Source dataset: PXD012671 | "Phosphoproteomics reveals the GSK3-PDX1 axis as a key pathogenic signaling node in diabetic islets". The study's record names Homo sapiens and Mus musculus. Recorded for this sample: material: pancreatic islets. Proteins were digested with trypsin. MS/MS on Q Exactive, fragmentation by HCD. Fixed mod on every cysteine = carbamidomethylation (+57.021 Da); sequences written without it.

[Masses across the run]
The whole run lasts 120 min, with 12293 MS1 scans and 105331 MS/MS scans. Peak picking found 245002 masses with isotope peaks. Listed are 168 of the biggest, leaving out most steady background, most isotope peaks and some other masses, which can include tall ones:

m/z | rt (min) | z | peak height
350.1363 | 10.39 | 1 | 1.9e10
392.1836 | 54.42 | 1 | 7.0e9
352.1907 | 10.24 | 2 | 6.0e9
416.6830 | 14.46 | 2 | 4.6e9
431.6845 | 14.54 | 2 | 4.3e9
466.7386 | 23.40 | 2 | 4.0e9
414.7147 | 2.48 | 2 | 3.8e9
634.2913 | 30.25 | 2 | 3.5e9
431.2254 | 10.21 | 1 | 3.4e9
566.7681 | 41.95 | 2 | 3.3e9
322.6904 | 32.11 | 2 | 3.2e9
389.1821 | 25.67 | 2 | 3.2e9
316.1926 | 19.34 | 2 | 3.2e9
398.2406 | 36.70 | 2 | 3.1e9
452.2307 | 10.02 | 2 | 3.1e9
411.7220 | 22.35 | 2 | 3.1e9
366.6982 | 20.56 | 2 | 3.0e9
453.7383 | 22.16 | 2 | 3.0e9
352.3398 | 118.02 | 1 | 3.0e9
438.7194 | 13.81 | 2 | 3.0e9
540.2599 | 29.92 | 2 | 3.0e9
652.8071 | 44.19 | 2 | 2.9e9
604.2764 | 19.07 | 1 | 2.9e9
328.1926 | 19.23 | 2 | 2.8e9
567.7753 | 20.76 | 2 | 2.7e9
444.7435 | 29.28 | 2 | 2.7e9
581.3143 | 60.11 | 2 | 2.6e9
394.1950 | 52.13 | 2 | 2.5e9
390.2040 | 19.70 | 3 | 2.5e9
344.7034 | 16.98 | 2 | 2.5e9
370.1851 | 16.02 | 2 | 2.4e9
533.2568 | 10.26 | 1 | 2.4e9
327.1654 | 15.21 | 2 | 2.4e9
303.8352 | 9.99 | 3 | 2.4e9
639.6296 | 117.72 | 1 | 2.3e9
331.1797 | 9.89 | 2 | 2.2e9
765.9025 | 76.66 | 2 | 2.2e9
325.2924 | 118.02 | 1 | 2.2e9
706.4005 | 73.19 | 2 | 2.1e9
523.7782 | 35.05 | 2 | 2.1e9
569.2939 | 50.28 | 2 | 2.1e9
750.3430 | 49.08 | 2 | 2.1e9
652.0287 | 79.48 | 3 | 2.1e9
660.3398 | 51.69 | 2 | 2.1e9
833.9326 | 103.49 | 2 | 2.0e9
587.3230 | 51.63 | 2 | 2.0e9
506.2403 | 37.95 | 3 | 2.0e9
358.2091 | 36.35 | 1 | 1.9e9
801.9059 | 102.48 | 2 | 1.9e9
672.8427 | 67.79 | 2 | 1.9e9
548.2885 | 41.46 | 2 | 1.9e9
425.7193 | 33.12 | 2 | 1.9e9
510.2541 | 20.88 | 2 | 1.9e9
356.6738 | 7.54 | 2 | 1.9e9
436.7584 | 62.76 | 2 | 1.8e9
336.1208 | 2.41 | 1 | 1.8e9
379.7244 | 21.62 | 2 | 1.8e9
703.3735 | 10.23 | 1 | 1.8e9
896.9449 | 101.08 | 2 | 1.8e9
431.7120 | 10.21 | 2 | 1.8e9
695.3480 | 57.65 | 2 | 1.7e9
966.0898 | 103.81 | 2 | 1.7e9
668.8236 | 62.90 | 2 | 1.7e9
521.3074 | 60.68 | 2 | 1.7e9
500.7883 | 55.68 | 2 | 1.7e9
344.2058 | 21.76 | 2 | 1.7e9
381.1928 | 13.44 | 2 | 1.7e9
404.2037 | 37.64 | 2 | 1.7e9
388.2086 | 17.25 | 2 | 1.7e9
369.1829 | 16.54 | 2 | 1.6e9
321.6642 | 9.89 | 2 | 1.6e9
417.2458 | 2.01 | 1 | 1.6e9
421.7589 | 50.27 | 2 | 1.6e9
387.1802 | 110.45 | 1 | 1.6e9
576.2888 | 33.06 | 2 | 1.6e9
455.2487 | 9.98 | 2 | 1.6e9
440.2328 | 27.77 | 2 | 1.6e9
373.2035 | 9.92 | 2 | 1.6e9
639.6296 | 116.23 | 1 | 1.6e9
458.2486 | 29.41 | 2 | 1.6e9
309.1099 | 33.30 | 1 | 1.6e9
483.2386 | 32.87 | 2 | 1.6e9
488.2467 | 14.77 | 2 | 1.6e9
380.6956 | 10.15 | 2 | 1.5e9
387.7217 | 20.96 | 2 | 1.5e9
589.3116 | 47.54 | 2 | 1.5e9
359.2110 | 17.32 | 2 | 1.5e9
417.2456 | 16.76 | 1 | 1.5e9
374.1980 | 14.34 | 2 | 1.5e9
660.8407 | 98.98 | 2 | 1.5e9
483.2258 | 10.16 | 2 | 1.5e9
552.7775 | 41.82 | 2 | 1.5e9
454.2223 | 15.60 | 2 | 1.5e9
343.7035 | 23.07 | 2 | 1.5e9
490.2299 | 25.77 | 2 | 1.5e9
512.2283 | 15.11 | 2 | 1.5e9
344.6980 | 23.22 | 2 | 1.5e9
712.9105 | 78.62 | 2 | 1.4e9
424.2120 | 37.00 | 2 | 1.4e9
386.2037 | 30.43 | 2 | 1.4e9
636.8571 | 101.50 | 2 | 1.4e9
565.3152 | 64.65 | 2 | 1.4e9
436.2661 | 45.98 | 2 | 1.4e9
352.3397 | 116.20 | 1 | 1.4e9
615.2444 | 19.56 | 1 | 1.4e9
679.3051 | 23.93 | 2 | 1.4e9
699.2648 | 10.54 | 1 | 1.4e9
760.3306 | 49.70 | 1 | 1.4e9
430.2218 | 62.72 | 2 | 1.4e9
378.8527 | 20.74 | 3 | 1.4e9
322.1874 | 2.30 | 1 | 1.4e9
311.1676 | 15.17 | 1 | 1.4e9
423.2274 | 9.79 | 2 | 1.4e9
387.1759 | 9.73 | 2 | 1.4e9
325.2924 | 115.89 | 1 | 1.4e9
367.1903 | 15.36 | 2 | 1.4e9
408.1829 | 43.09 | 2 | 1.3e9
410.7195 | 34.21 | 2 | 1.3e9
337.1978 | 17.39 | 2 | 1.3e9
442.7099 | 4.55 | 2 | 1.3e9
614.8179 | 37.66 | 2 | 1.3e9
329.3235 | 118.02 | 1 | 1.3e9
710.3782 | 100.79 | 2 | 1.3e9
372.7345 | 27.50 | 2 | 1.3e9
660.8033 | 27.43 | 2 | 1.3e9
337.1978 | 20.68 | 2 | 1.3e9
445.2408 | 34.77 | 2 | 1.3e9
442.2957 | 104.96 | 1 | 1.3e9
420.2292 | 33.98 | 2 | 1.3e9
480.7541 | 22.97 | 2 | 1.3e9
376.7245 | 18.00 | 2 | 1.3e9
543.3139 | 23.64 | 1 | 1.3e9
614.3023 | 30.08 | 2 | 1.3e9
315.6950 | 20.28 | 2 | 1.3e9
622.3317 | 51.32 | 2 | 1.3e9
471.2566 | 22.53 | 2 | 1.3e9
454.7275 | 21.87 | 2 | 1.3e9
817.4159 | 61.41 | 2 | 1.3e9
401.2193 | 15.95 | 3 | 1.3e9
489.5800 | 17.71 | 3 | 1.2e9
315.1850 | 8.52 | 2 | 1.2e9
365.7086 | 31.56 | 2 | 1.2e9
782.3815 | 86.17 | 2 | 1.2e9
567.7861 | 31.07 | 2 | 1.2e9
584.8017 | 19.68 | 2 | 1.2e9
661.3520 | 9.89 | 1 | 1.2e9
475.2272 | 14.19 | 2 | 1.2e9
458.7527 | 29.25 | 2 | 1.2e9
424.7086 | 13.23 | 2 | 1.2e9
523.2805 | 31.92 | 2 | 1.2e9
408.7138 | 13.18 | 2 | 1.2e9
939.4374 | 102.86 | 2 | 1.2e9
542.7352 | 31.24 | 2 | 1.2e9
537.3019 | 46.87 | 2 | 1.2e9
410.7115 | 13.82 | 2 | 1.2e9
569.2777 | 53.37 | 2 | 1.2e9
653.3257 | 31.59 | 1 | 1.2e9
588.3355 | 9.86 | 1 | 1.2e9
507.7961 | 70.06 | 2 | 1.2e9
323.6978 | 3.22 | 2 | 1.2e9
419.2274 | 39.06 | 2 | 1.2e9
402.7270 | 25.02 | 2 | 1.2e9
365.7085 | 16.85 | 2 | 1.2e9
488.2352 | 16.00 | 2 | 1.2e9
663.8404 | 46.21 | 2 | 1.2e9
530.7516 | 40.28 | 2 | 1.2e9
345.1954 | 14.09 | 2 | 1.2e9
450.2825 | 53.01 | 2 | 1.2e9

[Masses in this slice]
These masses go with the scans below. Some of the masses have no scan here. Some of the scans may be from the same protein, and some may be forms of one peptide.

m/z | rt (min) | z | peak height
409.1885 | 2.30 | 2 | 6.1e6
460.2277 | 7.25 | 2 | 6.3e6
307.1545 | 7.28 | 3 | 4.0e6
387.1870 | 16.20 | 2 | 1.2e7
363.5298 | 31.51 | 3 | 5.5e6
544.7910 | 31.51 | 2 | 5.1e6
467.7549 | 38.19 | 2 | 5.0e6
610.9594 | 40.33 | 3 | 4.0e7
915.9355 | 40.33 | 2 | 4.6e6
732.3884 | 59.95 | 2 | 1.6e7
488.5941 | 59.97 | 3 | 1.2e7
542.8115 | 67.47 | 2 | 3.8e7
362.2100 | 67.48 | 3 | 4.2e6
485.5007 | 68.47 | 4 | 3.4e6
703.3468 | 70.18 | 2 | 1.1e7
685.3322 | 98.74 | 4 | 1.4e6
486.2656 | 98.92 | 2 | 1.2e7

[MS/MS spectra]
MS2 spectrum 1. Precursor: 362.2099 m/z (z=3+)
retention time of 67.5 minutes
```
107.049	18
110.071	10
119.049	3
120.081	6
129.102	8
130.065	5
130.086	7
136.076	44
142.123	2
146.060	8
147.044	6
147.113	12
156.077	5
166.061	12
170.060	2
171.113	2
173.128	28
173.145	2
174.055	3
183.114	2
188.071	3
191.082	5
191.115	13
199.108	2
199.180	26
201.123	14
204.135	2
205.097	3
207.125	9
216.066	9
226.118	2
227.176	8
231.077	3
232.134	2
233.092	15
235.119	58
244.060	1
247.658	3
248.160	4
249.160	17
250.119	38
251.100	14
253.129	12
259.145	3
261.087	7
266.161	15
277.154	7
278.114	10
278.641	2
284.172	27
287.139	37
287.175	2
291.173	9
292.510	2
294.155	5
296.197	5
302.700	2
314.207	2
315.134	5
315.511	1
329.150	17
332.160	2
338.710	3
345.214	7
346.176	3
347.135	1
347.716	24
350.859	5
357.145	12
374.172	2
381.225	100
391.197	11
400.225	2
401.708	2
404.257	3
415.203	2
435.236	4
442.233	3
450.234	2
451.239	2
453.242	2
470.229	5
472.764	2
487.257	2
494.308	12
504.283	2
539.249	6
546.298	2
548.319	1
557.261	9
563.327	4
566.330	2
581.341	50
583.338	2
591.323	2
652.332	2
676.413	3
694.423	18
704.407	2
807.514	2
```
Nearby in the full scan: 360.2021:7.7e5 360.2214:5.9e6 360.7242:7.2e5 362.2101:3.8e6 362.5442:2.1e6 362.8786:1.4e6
Candidate peptides:
1. NYLLSLPHK: 99%
Peaks accounted for: 147.113 [y1], 284.172 [y2], 381.225 [y3], 191.115 [y3 2+], 494.308 [y4], 247.658 [y4 2+], 581.341 [y5], 291.173 [y5 2+], 694.423 [y6], 347.716 [y6 2+], 807.514 [y7], 404.257 [y7 2+], 278.114 [b2], 391.197 [b3], 504.283 [b4], 129.102 [y1-H2O], 130.086 [y1-NH3], 266.161 [y2-H2O], 563.327 [y5-H2O], 676.413 [y6-H2O], 338.710 [y6-H2O 2+], 261.087 [b2-NH3], 374.172 [b3-NH3], 487.257 [b4-NH3], 250.119 [a2], 173.128 [LS-CO internal], 183.114 [LS-H2O internal], 199.180 [LL-CO internal], 201.123 [LS internal], 207.125 [PH-CO internal], 227.176 [LL internal], 235.119 [PH internal], 249.160 [YL-CO internal], 277.154 [YL internal], 296.197 [LLS-H2O internal], 314.207 [LLS internal], 435.236 [SLPH internal], 110.071 [Imm-H], 136.076 [Imm-Y]

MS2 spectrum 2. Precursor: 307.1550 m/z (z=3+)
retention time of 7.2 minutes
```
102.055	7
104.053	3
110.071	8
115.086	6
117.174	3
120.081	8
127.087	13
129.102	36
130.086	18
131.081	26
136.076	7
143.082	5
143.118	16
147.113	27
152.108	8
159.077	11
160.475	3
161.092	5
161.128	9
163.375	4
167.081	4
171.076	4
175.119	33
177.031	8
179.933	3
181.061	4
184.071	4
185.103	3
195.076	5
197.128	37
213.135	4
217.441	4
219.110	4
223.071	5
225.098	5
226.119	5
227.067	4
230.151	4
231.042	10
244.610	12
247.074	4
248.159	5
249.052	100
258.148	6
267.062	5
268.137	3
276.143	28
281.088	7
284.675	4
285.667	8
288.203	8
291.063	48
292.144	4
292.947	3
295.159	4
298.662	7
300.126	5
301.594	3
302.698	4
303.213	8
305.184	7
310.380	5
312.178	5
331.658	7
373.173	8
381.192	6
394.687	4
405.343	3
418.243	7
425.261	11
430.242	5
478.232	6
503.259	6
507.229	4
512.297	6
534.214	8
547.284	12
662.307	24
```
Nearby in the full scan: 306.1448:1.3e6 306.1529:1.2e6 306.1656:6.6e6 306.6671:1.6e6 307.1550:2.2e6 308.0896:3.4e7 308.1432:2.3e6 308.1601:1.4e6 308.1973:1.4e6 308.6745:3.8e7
Candidate peptides:
1. SAVDEDRK: 99%
Peaks accounted for: 147.113 [y1], 303.213 [y2], 152.108 [y2 2+], 418.243 [y3], 547.284 [y4], 662.307 [y5], 331.658 [y5 2+], 381.192 [y6 2+], 159.077 [b2], 258.148 [b3], 373.173 [b4], 129.102 [y1-H2O], 130.086 [y1-NH3], 131.081 [a2], 230.151 [a3], 102.055 [Imm-E]

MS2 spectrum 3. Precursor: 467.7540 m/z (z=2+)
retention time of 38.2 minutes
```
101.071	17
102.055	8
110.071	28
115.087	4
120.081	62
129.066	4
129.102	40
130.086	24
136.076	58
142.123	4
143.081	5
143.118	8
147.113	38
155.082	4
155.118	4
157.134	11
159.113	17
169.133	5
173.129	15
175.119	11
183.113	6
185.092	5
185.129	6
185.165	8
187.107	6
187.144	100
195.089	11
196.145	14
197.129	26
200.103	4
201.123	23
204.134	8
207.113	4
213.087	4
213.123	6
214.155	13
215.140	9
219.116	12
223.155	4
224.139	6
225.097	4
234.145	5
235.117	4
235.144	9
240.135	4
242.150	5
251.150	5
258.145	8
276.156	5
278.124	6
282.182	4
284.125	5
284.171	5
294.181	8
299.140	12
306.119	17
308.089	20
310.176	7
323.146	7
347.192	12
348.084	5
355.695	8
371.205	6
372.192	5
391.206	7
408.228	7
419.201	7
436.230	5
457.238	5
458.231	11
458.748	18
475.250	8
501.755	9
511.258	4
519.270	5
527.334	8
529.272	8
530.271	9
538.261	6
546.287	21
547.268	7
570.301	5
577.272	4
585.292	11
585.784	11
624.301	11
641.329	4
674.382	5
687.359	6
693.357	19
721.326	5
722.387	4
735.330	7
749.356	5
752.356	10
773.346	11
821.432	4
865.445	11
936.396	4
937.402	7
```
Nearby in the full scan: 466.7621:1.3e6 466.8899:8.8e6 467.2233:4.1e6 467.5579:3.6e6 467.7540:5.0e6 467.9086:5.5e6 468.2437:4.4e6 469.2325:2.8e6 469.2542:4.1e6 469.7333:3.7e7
Candidate peptides:
1. QLFAQAEK: 99%
Peaks accounted for: 147.113 [y1], 276.156 [y2], 347.192 [y3], 475.250 [y4], 546.287 [y5], 693.357 [y6], 242.150 [b2], 129.102 [y1-H2O], 130.086 [y1-NH3], 258.145 [y2-H2O], 457.238 [y4-H2O], 224.139 [b2-H2O], 371.205 [b3-H2O], 372.192 [b3-NH3], 570.301 [b5-H2O], 101.071 [a1], 214.155 [a2], 458.748 [p-H2O 2+], 102.055 [Imm-E], 120.081 [Imm-F]

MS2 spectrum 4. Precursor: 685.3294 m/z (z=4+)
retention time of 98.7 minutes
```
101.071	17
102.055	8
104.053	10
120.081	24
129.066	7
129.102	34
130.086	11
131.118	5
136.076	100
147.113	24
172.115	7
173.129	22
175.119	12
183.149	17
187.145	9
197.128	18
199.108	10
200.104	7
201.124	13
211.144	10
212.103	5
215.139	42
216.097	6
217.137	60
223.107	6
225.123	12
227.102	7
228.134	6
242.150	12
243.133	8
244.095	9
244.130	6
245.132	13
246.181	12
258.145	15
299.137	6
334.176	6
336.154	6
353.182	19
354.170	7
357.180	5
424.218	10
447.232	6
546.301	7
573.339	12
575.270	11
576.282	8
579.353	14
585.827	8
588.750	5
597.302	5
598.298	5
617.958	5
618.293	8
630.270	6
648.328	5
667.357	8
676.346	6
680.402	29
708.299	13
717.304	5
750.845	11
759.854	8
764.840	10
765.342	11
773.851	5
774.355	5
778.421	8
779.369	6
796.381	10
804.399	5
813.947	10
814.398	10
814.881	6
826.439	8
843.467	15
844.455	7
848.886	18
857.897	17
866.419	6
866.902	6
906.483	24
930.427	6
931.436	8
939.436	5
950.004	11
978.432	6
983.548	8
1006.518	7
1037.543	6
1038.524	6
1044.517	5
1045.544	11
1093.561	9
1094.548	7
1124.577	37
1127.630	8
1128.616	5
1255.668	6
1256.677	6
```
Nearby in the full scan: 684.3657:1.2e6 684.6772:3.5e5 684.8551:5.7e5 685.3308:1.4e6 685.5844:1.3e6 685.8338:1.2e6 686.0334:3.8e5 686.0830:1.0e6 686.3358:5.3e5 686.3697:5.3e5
Candidate peptides:
1. EIQAMSQCHHPNIVSYYTSFVVK: 99%
Peaks accounted for: 147.113 [y1], 246.181 [y2], 173.129 [y3 2+], 579.353 [y5], 680.402 [y6], 843.467 [y7], 1006.518 [y8], 1093.561 [y9], 243.133 [b2], 717.304 [b12 2+], 773.851 [b13 2+], 866.902 [b15 2+], 129.102 [y1-H2O], 130.086 [y1-NH3], 826.439 [y7-NH3], 225.123 [b2-H2O], 353.182 [b3-H2O], 354.170 [b3-NH3], 424.218 [b4-H2O], 708.299 [b12-H2O 2+], 764.840 [b13-H2O 2+], 765.342 [b13-NH3 2+], 814.881 [b14-NH3 2+], 857.897 [b15-H2O 2+], 939.436 [b16-H2O 2+], 102.055 [a1], 215.139 [a2], 334.176 [SFV internal], 336.154 [TSF internal], 101.071 [Imm-Q], 104.053 [Imm-M], 120.081 [Imm-F], 136.076 [Imm-Y], 774.355 [b13 2+ iso1]

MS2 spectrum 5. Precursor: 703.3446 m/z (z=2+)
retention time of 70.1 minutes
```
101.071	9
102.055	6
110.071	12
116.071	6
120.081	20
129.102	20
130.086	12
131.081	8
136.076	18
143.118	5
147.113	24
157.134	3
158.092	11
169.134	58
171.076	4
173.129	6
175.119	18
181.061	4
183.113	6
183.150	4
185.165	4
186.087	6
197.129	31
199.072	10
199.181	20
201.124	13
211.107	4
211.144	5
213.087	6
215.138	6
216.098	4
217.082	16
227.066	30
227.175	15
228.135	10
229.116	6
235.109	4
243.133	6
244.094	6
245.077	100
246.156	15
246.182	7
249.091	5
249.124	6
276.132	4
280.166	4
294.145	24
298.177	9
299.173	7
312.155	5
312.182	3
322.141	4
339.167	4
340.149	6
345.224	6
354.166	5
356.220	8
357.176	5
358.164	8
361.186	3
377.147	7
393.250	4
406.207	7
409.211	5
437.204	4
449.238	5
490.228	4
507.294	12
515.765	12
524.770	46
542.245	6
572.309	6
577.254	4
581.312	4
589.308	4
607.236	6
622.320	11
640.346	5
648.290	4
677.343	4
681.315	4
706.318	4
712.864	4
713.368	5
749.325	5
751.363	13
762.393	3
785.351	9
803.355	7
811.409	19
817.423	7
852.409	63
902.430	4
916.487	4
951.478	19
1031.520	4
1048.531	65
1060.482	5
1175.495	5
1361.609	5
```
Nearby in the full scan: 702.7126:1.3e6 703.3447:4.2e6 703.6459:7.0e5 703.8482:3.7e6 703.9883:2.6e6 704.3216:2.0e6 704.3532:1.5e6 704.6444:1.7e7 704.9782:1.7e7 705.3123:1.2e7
Candidate peptides:
1. EDLPVTEDNFVK: 99%
Peaks accounted for: 147.113 [y1], 246.182 [y2], 393.250 [y3], 507.294 [y4], 622.320 [y5], 751.363 [y6], 852.409 [y7], 951.478 [y8], 1048.531 [y9], 524.770 [y9 2+], 581.312 [y10 2+], 245.077 [b2], 358.164 [b3], 129.102 [y1-H2O], 130.086 [y1-NH3], 515.765 [y9-H2O 2+], 572.309 [y10-H2O 2+], 227.066 [b2-H2O], 340.149 [b3-H2O], 437.204 [b4-H2O], 102.055 [a1], 217.082 [a2], 169.134 [PV-CO internal], 173.129 [VT-CO internal], 183.113 [VT-H2O internal], 183.150 [LP-CO internal], 197.129 [PV internal], 201.124 [VT internal], 211.144 [LP internal], 229.116 [DL internal], 280.166 [PVT-H2O internal], 298.177 [PVT internal], 361.186 [NFV internal], 377.147 [DNF internal], 542.245 [PVTED internal], 120.081 [Imm-F]

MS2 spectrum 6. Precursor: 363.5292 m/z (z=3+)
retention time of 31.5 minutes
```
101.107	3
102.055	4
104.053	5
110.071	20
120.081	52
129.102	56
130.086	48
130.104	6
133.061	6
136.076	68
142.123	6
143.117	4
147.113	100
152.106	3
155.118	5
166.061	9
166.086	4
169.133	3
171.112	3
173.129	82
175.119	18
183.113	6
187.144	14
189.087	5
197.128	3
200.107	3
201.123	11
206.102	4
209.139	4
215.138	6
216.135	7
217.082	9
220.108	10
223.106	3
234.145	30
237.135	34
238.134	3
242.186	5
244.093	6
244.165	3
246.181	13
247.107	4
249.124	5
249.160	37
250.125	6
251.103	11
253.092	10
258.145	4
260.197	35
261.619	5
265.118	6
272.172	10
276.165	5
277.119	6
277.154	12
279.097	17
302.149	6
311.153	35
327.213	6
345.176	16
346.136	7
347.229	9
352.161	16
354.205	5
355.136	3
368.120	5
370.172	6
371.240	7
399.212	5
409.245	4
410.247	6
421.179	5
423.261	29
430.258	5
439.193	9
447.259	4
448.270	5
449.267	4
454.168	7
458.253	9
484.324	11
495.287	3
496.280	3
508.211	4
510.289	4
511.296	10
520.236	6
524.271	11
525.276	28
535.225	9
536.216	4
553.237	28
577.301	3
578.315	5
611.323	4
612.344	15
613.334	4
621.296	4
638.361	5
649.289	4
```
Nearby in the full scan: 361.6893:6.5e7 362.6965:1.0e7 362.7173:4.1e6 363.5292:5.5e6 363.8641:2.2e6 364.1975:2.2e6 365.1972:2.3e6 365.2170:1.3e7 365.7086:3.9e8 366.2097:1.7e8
Candidate peptides:
1. VHDSNIYIK: 99%
Peaks accounted for: 147.113 [y1], 260.197 [y2], 423.261 [y3], 237.135 [b2], 352.161 [b3], 439.193 [b4], 553.237 [b5], 277.119 [b5 2+], 129.102 [y1-H2O], 130.086 [y1-NH3], 242.186 [y2-H2O], 421.179 [b4-H2O], 535.225 [b5-H2O], 649.289 [b6-NH3], 209.139 [a2], 454.168 [HDSN internal], 101.107 [Imm-K], 110.071 [Imm-H], 136.076 [Imm-Y], 130.104 [y1-H2O iso1]

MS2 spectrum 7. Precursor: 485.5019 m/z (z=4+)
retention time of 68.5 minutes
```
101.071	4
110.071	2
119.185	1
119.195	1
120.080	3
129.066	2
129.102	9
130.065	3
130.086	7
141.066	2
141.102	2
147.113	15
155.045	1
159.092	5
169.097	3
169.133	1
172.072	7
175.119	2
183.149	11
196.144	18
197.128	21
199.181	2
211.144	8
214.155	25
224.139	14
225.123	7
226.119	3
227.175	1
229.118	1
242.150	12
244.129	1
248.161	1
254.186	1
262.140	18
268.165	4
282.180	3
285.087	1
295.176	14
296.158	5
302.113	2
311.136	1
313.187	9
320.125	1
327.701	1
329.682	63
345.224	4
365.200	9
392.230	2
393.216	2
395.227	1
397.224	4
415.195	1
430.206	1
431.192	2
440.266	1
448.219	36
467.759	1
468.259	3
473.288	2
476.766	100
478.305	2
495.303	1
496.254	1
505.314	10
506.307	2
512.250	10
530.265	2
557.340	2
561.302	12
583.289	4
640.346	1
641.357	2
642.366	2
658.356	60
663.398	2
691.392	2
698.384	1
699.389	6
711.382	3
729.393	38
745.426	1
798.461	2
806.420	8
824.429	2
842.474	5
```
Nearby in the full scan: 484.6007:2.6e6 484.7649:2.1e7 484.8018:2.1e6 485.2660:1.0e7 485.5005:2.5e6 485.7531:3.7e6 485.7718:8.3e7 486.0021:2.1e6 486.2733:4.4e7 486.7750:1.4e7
Candidate peptides: none found

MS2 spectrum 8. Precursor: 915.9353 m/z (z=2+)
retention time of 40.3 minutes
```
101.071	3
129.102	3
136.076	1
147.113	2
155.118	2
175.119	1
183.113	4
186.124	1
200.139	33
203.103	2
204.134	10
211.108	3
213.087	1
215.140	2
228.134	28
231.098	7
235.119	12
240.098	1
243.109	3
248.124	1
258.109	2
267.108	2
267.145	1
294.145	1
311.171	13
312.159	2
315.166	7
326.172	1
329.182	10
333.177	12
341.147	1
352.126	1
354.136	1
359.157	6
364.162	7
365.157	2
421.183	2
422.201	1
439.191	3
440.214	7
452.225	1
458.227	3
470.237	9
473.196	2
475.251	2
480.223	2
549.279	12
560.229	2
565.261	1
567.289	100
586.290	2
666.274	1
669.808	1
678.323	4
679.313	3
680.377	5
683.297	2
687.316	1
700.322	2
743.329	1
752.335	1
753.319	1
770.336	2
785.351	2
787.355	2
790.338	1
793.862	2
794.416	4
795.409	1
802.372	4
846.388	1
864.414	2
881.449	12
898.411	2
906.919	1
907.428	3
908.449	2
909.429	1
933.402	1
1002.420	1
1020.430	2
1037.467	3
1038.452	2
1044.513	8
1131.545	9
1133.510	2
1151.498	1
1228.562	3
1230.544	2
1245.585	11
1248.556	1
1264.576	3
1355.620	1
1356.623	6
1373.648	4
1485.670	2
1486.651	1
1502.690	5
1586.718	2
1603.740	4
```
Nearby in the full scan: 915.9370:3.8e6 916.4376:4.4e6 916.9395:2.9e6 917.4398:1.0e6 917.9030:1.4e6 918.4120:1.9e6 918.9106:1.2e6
Candidate peptides:
1. NLTEQNSYSNIPHEGK: 99%
Peaks accounted for: 147.113 [y1], 204.134 [y2], 333.177 [y3], 470.237 [y4], 567.289 [y5], 680.377 [y6], 794.416 [y7], 881.449 [y8], 1044.513 [y9], 1131.545 [y10], 1245.585 [y11], 1373.648 [y12], 1502.690 [y13], 1603.740 [y14], 802.372 [y14 2+], 228.134 [b2], 329.182 [b3], 458.227 [b4], 700.322 [b6], 787.355 [b7], 1151.498 [b10], 1264.576 [b11], 129.102 [y1-H2O], 186.124 [y2-H2O], 315.166 [y3-H2O], 452.225 [y4-H2O], 549.279 [y5-H2O], 864.414 [y8-NH3], 1228.562 [y11-NH3], 1356.623 [y12-NH3], 678.323 [y12-H2O 2+], 1485.670 [y13-NH3], 743.329 [y13-NH3 2+], 1586.718 [y14-NH3], 793.862 [y14-NH3 2+], 211.108 [b2-NH3], 311.171 [b3-H2O], 312.159 [b3-NH3], 440.214 [b4-H2O], 683.297 [b6-NH3], 770.336 [b7-NH3], 933.402 [b8-NH3], 1020.430 [b9-NH3], 200.139 [a2], 907.428 [p-NH3 2+], 203.103 [TE-CO internal], 213.087 [TE-H2O internal], 215.140 [LT internal], 231.098 [TE internal], 235.119 [PH internal], 240.098 [EQ-H2O internal], 243.109 [QN internal], 258.109 [EQ internal], 267.108 [HE internal], 341.147 [TEQ-H2O internal], 359.157 [TEQ internal], 364.162 [PHE internal], 421.183 [PHEG internal], 473.196 [TEQN internal], 101.071 [Imm-Q], 136.076 [Imm-Y]

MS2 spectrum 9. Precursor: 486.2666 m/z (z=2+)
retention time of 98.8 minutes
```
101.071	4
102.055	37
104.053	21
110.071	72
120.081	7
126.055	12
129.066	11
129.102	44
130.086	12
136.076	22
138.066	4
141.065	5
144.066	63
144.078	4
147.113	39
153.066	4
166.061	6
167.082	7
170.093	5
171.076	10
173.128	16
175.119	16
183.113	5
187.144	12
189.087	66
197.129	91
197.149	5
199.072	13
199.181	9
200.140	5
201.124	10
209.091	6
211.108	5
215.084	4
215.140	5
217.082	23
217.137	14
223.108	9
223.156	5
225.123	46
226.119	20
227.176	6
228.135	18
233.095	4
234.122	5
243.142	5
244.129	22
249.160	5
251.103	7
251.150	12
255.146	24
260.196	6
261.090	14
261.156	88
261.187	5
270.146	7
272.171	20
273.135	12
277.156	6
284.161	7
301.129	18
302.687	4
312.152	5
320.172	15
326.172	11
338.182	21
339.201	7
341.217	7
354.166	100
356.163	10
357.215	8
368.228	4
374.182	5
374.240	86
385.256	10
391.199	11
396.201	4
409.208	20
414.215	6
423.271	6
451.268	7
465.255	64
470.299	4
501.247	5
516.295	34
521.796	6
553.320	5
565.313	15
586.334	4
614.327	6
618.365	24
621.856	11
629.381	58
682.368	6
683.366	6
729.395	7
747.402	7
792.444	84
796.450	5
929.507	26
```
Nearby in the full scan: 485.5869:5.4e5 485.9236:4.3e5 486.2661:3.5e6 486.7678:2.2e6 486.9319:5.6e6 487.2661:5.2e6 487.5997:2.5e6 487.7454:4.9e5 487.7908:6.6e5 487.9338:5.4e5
Candidate peptides: no reliable match
Seems to contain ions of: DTLSIHYLMLPR (3+), giving 175.119 [y1], 217.082 [b2], 272.171 [y2], 385.256 [y3], 516.295 [y4], 629.381 [y5], 792.444 [y6], 929.507 [y7]

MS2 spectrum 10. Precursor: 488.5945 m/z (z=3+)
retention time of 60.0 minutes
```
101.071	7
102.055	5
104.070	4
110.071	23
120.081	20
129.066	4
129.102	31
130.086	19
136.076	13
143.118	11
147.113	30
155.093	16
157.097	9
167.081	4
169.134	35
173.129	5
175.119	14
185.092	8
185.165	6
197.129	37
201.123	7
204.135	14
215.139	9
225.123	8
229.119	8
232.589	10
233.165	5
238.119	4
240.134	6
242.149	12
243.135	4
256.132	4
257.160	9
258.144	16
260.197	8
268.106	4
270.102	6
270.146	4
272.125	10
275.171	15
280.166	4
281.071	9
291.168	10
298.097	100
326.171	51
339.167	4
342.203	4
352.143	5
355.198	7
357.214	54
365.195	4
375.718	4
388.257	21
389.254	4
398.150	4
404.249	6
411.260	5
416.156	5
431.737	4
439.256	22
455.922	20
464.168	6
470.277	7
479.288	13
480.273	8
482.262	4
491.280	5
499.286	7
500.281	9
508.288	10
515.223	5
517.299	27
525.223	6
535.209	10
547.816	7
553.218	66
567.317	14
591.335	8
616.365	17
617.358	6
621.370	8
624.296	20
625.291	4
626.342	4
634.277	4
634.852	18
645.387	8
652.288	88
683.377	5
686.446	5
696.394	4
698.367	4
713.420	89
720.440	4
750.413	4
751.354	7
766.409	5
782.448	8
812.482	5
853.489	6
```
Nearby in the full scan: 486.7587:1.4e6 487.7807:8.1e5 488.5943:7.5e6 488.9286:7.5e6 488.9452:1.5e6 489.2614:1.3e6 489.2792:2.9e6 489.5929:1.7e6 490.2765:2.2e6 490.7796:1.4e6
Candidate peptides:
1. HCPSAVVPVELQK: 99%
Peaks accounted for: 147.113 [y1], 275.171 [y2], 388.257 [y3], 517.299 [y4], 616.365 [y5], 713.420 [y6], 357.214 [y6 2+], 812.482 [y7], 298.097 [b2], 553.218 [b5], 652.288 [b6], 751.354 [b7], 129.102 [y1-H2O], 130.086 [y1-NH3], 257.160 [y2-H2O], 258.144 [y2-NH3], 499.286 [y4-H2O], 696.394 [y6-NH3], 464.168 [b4-H2O], 232.589 [b4-H2O 2+], 535.209 [b5-H2O], 268.106 [b5-H2O 2+], 634.277 [b6-H2O], 270.102 [a2], 525.223 [a5], 624.296 [a6], 157.097 [PS-CO internal], 167.081 [PS-H2O internal], 169.134 [VP-CO internal], 185.092 [PS internal], 197.129 [VP internal], 201.123 [VE-CO internal], 215.139 [EL-CO internal], 225.123 [EL-H2O internal], 229.119 [VE internal], 238.119 [PSA-H2O internal], 242.149 [LQ internal], 243.135 [EL internal], 256.132 [PSA internal], 326.171 [PVE internal], 342.203 [VEL internal], 355.198 [PSAV internal], 439.256 [PVEL internal], 567.317 [PVELQ internal], 101.071 [Imm-Q], 102.055 [Imm-E], 110.071 [Imm-H]

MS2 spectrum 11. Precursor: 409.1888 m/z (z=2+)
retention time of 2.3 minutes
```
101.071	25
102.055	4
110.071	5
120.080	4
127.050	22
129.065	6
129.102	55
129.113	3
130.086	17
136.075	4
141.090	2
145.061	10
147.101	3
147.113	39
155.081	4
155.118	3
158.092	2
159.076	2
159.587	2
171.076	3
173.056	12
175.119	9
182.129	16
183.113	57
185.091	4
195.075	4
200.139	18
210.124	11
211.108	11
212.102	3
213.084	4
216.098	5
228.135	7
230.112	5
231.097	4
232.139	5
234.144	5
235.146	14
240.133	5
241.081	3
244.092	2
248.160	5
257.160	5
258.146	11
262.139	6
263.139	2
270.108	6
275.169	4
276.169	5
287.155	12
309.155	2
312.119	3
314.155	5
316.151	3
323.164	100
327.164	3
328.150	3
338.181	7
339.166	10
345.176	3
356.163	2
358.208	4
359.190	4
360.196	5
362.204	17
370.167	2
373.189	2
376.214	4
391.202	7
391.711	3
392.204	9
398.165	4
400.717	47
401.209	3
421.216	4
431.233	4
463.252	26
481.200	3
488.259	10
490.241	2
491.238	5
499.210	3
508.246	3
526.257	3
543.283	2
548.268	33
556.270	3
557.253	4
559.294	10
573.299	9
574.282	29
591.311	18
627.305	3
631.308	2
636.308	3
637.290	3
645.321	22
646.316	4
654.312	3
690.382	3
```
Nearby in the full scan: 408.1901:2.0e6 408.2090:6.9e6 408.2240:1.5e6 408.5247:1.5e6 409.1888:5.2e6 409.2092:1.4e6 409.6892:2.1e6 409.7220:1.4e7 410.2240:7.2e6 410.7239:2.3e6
Candidate peptides:
1. GDPGDQTK: 99%
Peaks accounted for: 147.113 [y1], 248.160 [y2], 548.268 [y5], 645.321 [y6], 323.164 [y6 2+], 173.056 [b2], 270.108 [b3], 129.102 [y1-H2O], 130.086 [y1-NH3], 358.208 [y3-H2O], 359.190 [y3-NH3], 627.305 [y6-H2O], 314.155 [y6-H2O 2+], 145.061 [a2], 398.165 [PGDQ internal], 101.071 [Imm-Q]

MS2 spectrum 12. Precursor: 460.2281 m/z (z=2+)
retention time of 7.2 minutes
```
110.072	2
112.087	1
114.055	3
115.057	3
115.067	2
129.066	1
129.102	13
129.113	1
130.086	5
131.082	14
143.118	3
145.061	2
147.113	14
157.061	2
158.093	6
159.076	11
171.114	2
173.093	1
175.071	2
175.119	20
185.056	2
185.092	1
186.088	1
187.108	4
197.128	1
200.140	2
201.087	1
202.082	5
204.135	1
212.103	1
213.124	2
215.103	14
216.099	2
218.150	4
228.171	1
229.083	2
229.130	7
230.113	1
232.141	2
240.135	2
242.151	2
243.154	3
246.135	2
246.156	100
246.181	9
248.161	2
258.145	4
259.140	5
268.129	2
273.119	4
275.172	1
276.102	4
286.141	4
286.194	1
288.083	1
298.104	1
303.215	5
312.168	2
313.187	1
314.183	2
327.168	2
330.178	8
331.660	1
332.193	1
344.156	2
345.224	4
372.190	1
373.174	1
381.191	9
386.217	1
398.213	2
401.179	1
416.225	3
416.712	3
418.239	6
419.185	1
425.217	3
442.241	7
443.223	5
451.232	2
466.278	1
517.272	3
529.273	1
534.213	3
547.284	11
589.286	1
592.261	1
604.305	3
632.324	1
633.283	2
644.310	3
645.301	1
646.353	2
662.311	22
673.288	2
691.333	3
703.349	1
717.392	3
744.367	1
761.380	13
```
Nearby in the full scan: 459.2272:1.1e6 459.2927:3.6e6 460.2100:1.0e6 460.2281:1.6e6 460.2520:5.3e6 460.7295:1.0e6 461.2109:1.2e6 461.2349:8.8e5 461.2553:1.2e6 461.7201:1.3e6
The same neutral mass as scan 2, in a different charge state and at about the same time. Recurring here: scan 2's b4, y1, y2, y3, y4, y5, y5 2+ and y6 2+.
Candidate peptides:
1. SAVDEDRK: 99%
Peaks accounted for: 147.113 [y1], 303.215 [y2], 418.239 [y3], 547.284 [y4], 662.311 [y5], 331.660 [y5 2+], 761.380 [y6], 381.191 [y6 2+], 416.712 [y7 2+], 159.076 [b2], 258.145 [b3], 373.174 [b4], 129.102 [y1-H2O], 130.086 [y1-NH3], 529.273 [y4-H2O], 372.190 [y6-H2O 2+], 240.135 [b3-H2O], 131.082 [a2], 286.141 [AVD internal], 401.179 [EDR internal], 112.087 [Imm-R-NH3], 129.113 [Imm-R]

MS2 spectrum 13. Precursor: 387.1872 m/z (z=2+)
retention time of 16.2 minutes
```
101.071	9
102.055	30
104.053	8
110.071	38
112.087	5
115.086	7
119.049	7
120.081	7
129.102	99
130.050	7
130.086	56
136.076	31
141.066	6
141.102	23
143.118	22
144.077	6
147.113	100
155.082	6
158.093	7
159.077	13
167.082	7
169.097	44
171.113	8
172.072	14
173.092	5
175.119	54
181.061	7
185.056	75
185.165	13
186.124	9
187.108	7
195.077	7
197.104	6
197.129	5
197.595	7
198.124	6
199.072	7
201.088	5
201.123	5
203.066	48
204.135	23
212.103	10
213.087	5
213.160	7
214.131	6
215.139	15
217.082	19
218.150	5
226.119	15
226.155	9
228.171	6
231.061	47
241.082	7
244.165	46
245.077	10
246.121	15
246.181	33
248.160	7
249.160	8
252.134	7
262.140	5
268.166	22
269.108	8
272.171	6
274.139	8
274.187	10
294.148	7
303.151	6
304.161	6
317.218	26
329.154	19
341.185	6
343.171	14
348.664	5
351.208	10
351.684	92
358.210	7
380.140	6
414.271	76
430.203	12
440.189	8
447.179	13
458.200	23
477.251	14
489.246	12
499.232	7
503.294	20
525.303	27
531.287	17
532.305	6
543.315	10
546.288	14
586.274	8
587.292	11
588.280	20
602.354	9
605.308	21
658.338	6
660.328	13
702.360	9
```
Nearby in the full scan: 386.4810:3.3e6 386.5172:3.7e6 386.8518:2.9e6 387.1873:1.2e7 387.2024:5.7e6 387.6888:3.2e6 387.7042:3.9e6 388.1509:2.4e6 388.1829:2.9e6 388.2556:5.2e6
Candidate peptides:
1. DDEPAVK: 99%
Peaks accounted for: 147.113 [y1], 246.181 [y2], 317.218 [y3], 414.271 [y4], 543.315 [y5], 658.338 [y6], 231.061 [b2], 129.102 [y1-H2O], 130.086 [y1-NH3], 228.171 [y2-H2O], 525.303 [y5-H2O], 203.066 [a2], 268.166 [PAV internal], 102.055 [Imm-E]

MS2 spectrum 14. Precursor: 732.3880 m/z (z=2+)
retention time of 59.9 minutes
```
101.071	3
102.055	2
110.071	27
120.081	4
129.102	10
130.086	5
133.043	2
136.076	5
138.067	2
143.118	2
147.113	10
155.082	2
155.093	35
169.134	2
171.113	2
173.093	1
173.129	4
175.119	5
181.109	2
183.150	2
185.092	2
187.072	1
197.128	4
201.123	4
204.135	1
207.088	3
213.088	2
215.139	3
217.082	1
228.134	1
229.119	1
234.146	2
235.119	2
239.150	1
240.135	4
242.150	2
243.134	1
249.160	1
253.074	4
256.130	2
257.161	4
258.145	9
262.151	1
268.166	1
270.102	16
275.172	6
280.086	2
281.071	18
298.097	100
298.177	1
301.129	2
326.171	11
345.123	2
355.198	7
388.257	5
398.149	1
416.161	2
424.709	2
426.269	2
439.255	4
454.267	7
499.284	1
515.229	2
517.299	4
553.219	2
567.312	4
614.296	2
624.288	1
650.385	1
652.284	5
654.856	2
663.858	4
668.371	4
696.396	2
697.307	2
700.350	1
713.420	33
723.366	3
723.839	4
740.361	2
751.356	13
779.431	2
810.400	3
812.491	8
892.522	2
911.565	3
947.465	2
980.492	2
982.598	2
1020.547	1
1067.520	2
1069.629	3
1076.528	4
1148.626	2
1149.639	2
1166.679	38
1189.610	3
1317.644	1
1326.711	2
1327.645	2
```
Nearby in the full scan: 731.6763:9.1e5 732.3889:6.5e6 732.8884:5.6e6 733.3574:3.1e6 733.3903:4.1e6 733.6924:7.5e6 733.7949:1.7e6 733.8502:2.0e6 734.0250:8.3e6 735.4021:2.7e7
The same neutral mass as scan 10, in a different charge state and at about the same time. Recurring here: that scan's b6, b7, y1, y2, y3, y4, y6 and y7.
Candidate peptides:
1. HCPSAVVPVELQK: 99%
Peaks accounted for: 147.113 [y1], 275.172 [y2], 388.257 [y3], 517.299 [y4], 713.420 [y6], 812.491 [y7], 911.565 [y8], 982.598 [y9], 1069.629 [y10], 1166.679 [y11], 1326.711 [y12], 663.858 [y12 2+], 298.097 [b2], 553.219 [b5], 652.284 [b6], 751.356 [b7], 424.709 [b8 2+], 1076.528 [b10], 1189.610 [b11], 129.102 [y1-H2O], 130.086 [y1-NH3], 257.161 [y2-H2O], 258.145 [y2-NH3], 499.284 [y4-H2O], 696.396 [y6-NH3], 654.856 [y12-H2O 2+], 280.086 [b2-H2O], 270.102 [a2], 624.288 [a6], 723.366 [a7], 143.118 [AV-CO internal], 169.134 [VP-CO internal], 171.113 [AV internal], 185.092 [PS internal], 197.128 [VP internal], 201.123 [VE-CO internal], 215.139 [EL-CO internal], 229.119 [VE internal], 242.150 [LQ internal], 243.134 [EL internal], 256.130 [PSA internal], 326.171 [PVE internal], 345.123 [CPS internal], 355.198 [PSAV internal], 416.161 [CPSA internal], 439.255 [PVEL internal], 454.267 [PSAVV internal], 567.312 [PVELQ internal], 101.071 [Imm-Q], 102.055 [Imm-E], 110.071 [Imm-H], 133.043 [Imm-C(cam)]

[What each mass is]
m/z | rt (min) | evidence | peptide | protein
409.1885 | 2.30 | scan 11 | GDPGDQTK | FAM120A
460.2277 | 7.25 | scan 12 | SAVDEDRK | CUL2
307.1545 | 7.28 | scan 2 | SAVDEDRK | CUL2
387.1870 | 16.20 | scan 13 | DDEPAVK | CRYZL1
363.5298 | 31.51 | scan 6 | VHDSNIYIK | PPM1H
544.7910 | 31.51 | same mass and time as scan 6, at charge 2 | VHDSNIYIK | PPM1H
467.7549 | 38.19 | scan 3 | QLFAQAEK | LZTFL1
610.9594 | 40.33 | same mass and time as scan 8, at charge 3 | NLTEQNSYSNIPHEGK | FAM120A (or a close relative)
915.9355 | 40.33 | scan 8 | NLTEQNSYSNIPHEGK | FAM120A (or a close relative)
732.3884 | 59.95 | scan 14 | HCPSAVVPVELQK | FAM120A
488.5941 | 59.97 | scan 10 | HCPSAVVPVELQK | FAM120A
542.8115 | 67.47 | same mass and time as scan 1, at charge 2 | NYLLSLPHK | MAPK1
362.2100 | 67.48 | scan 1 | NYLLSLPHK | MAPK1
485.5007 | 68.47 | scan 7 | unlabelled | -
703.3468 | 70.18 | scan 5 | EDLPVTEDNFVK | CRYZL1
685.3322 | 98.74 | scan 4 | EIQAMSQCHHPNIVSYYTSFVVK | OXSR1
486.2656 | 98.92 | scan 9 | unlabelled | -

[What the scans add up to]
- Scans 5 and 13: 2 peptides of Quinone oxidoreductase-like protein 1 (CRYZL1, O95825). These scans cover residues 23-34 and 232-238 of its 349 residues.
- Scans 8, 10, 11 and 14: 3 peptides of Constitutive coactivator of PPAR-gamma-like protein 1 (FAM120A, Q9NZB2). These scans cover residues 13-25, 411-426 and 495-502 of its 1118 residues. 1 of the peptides could also come from a close relative.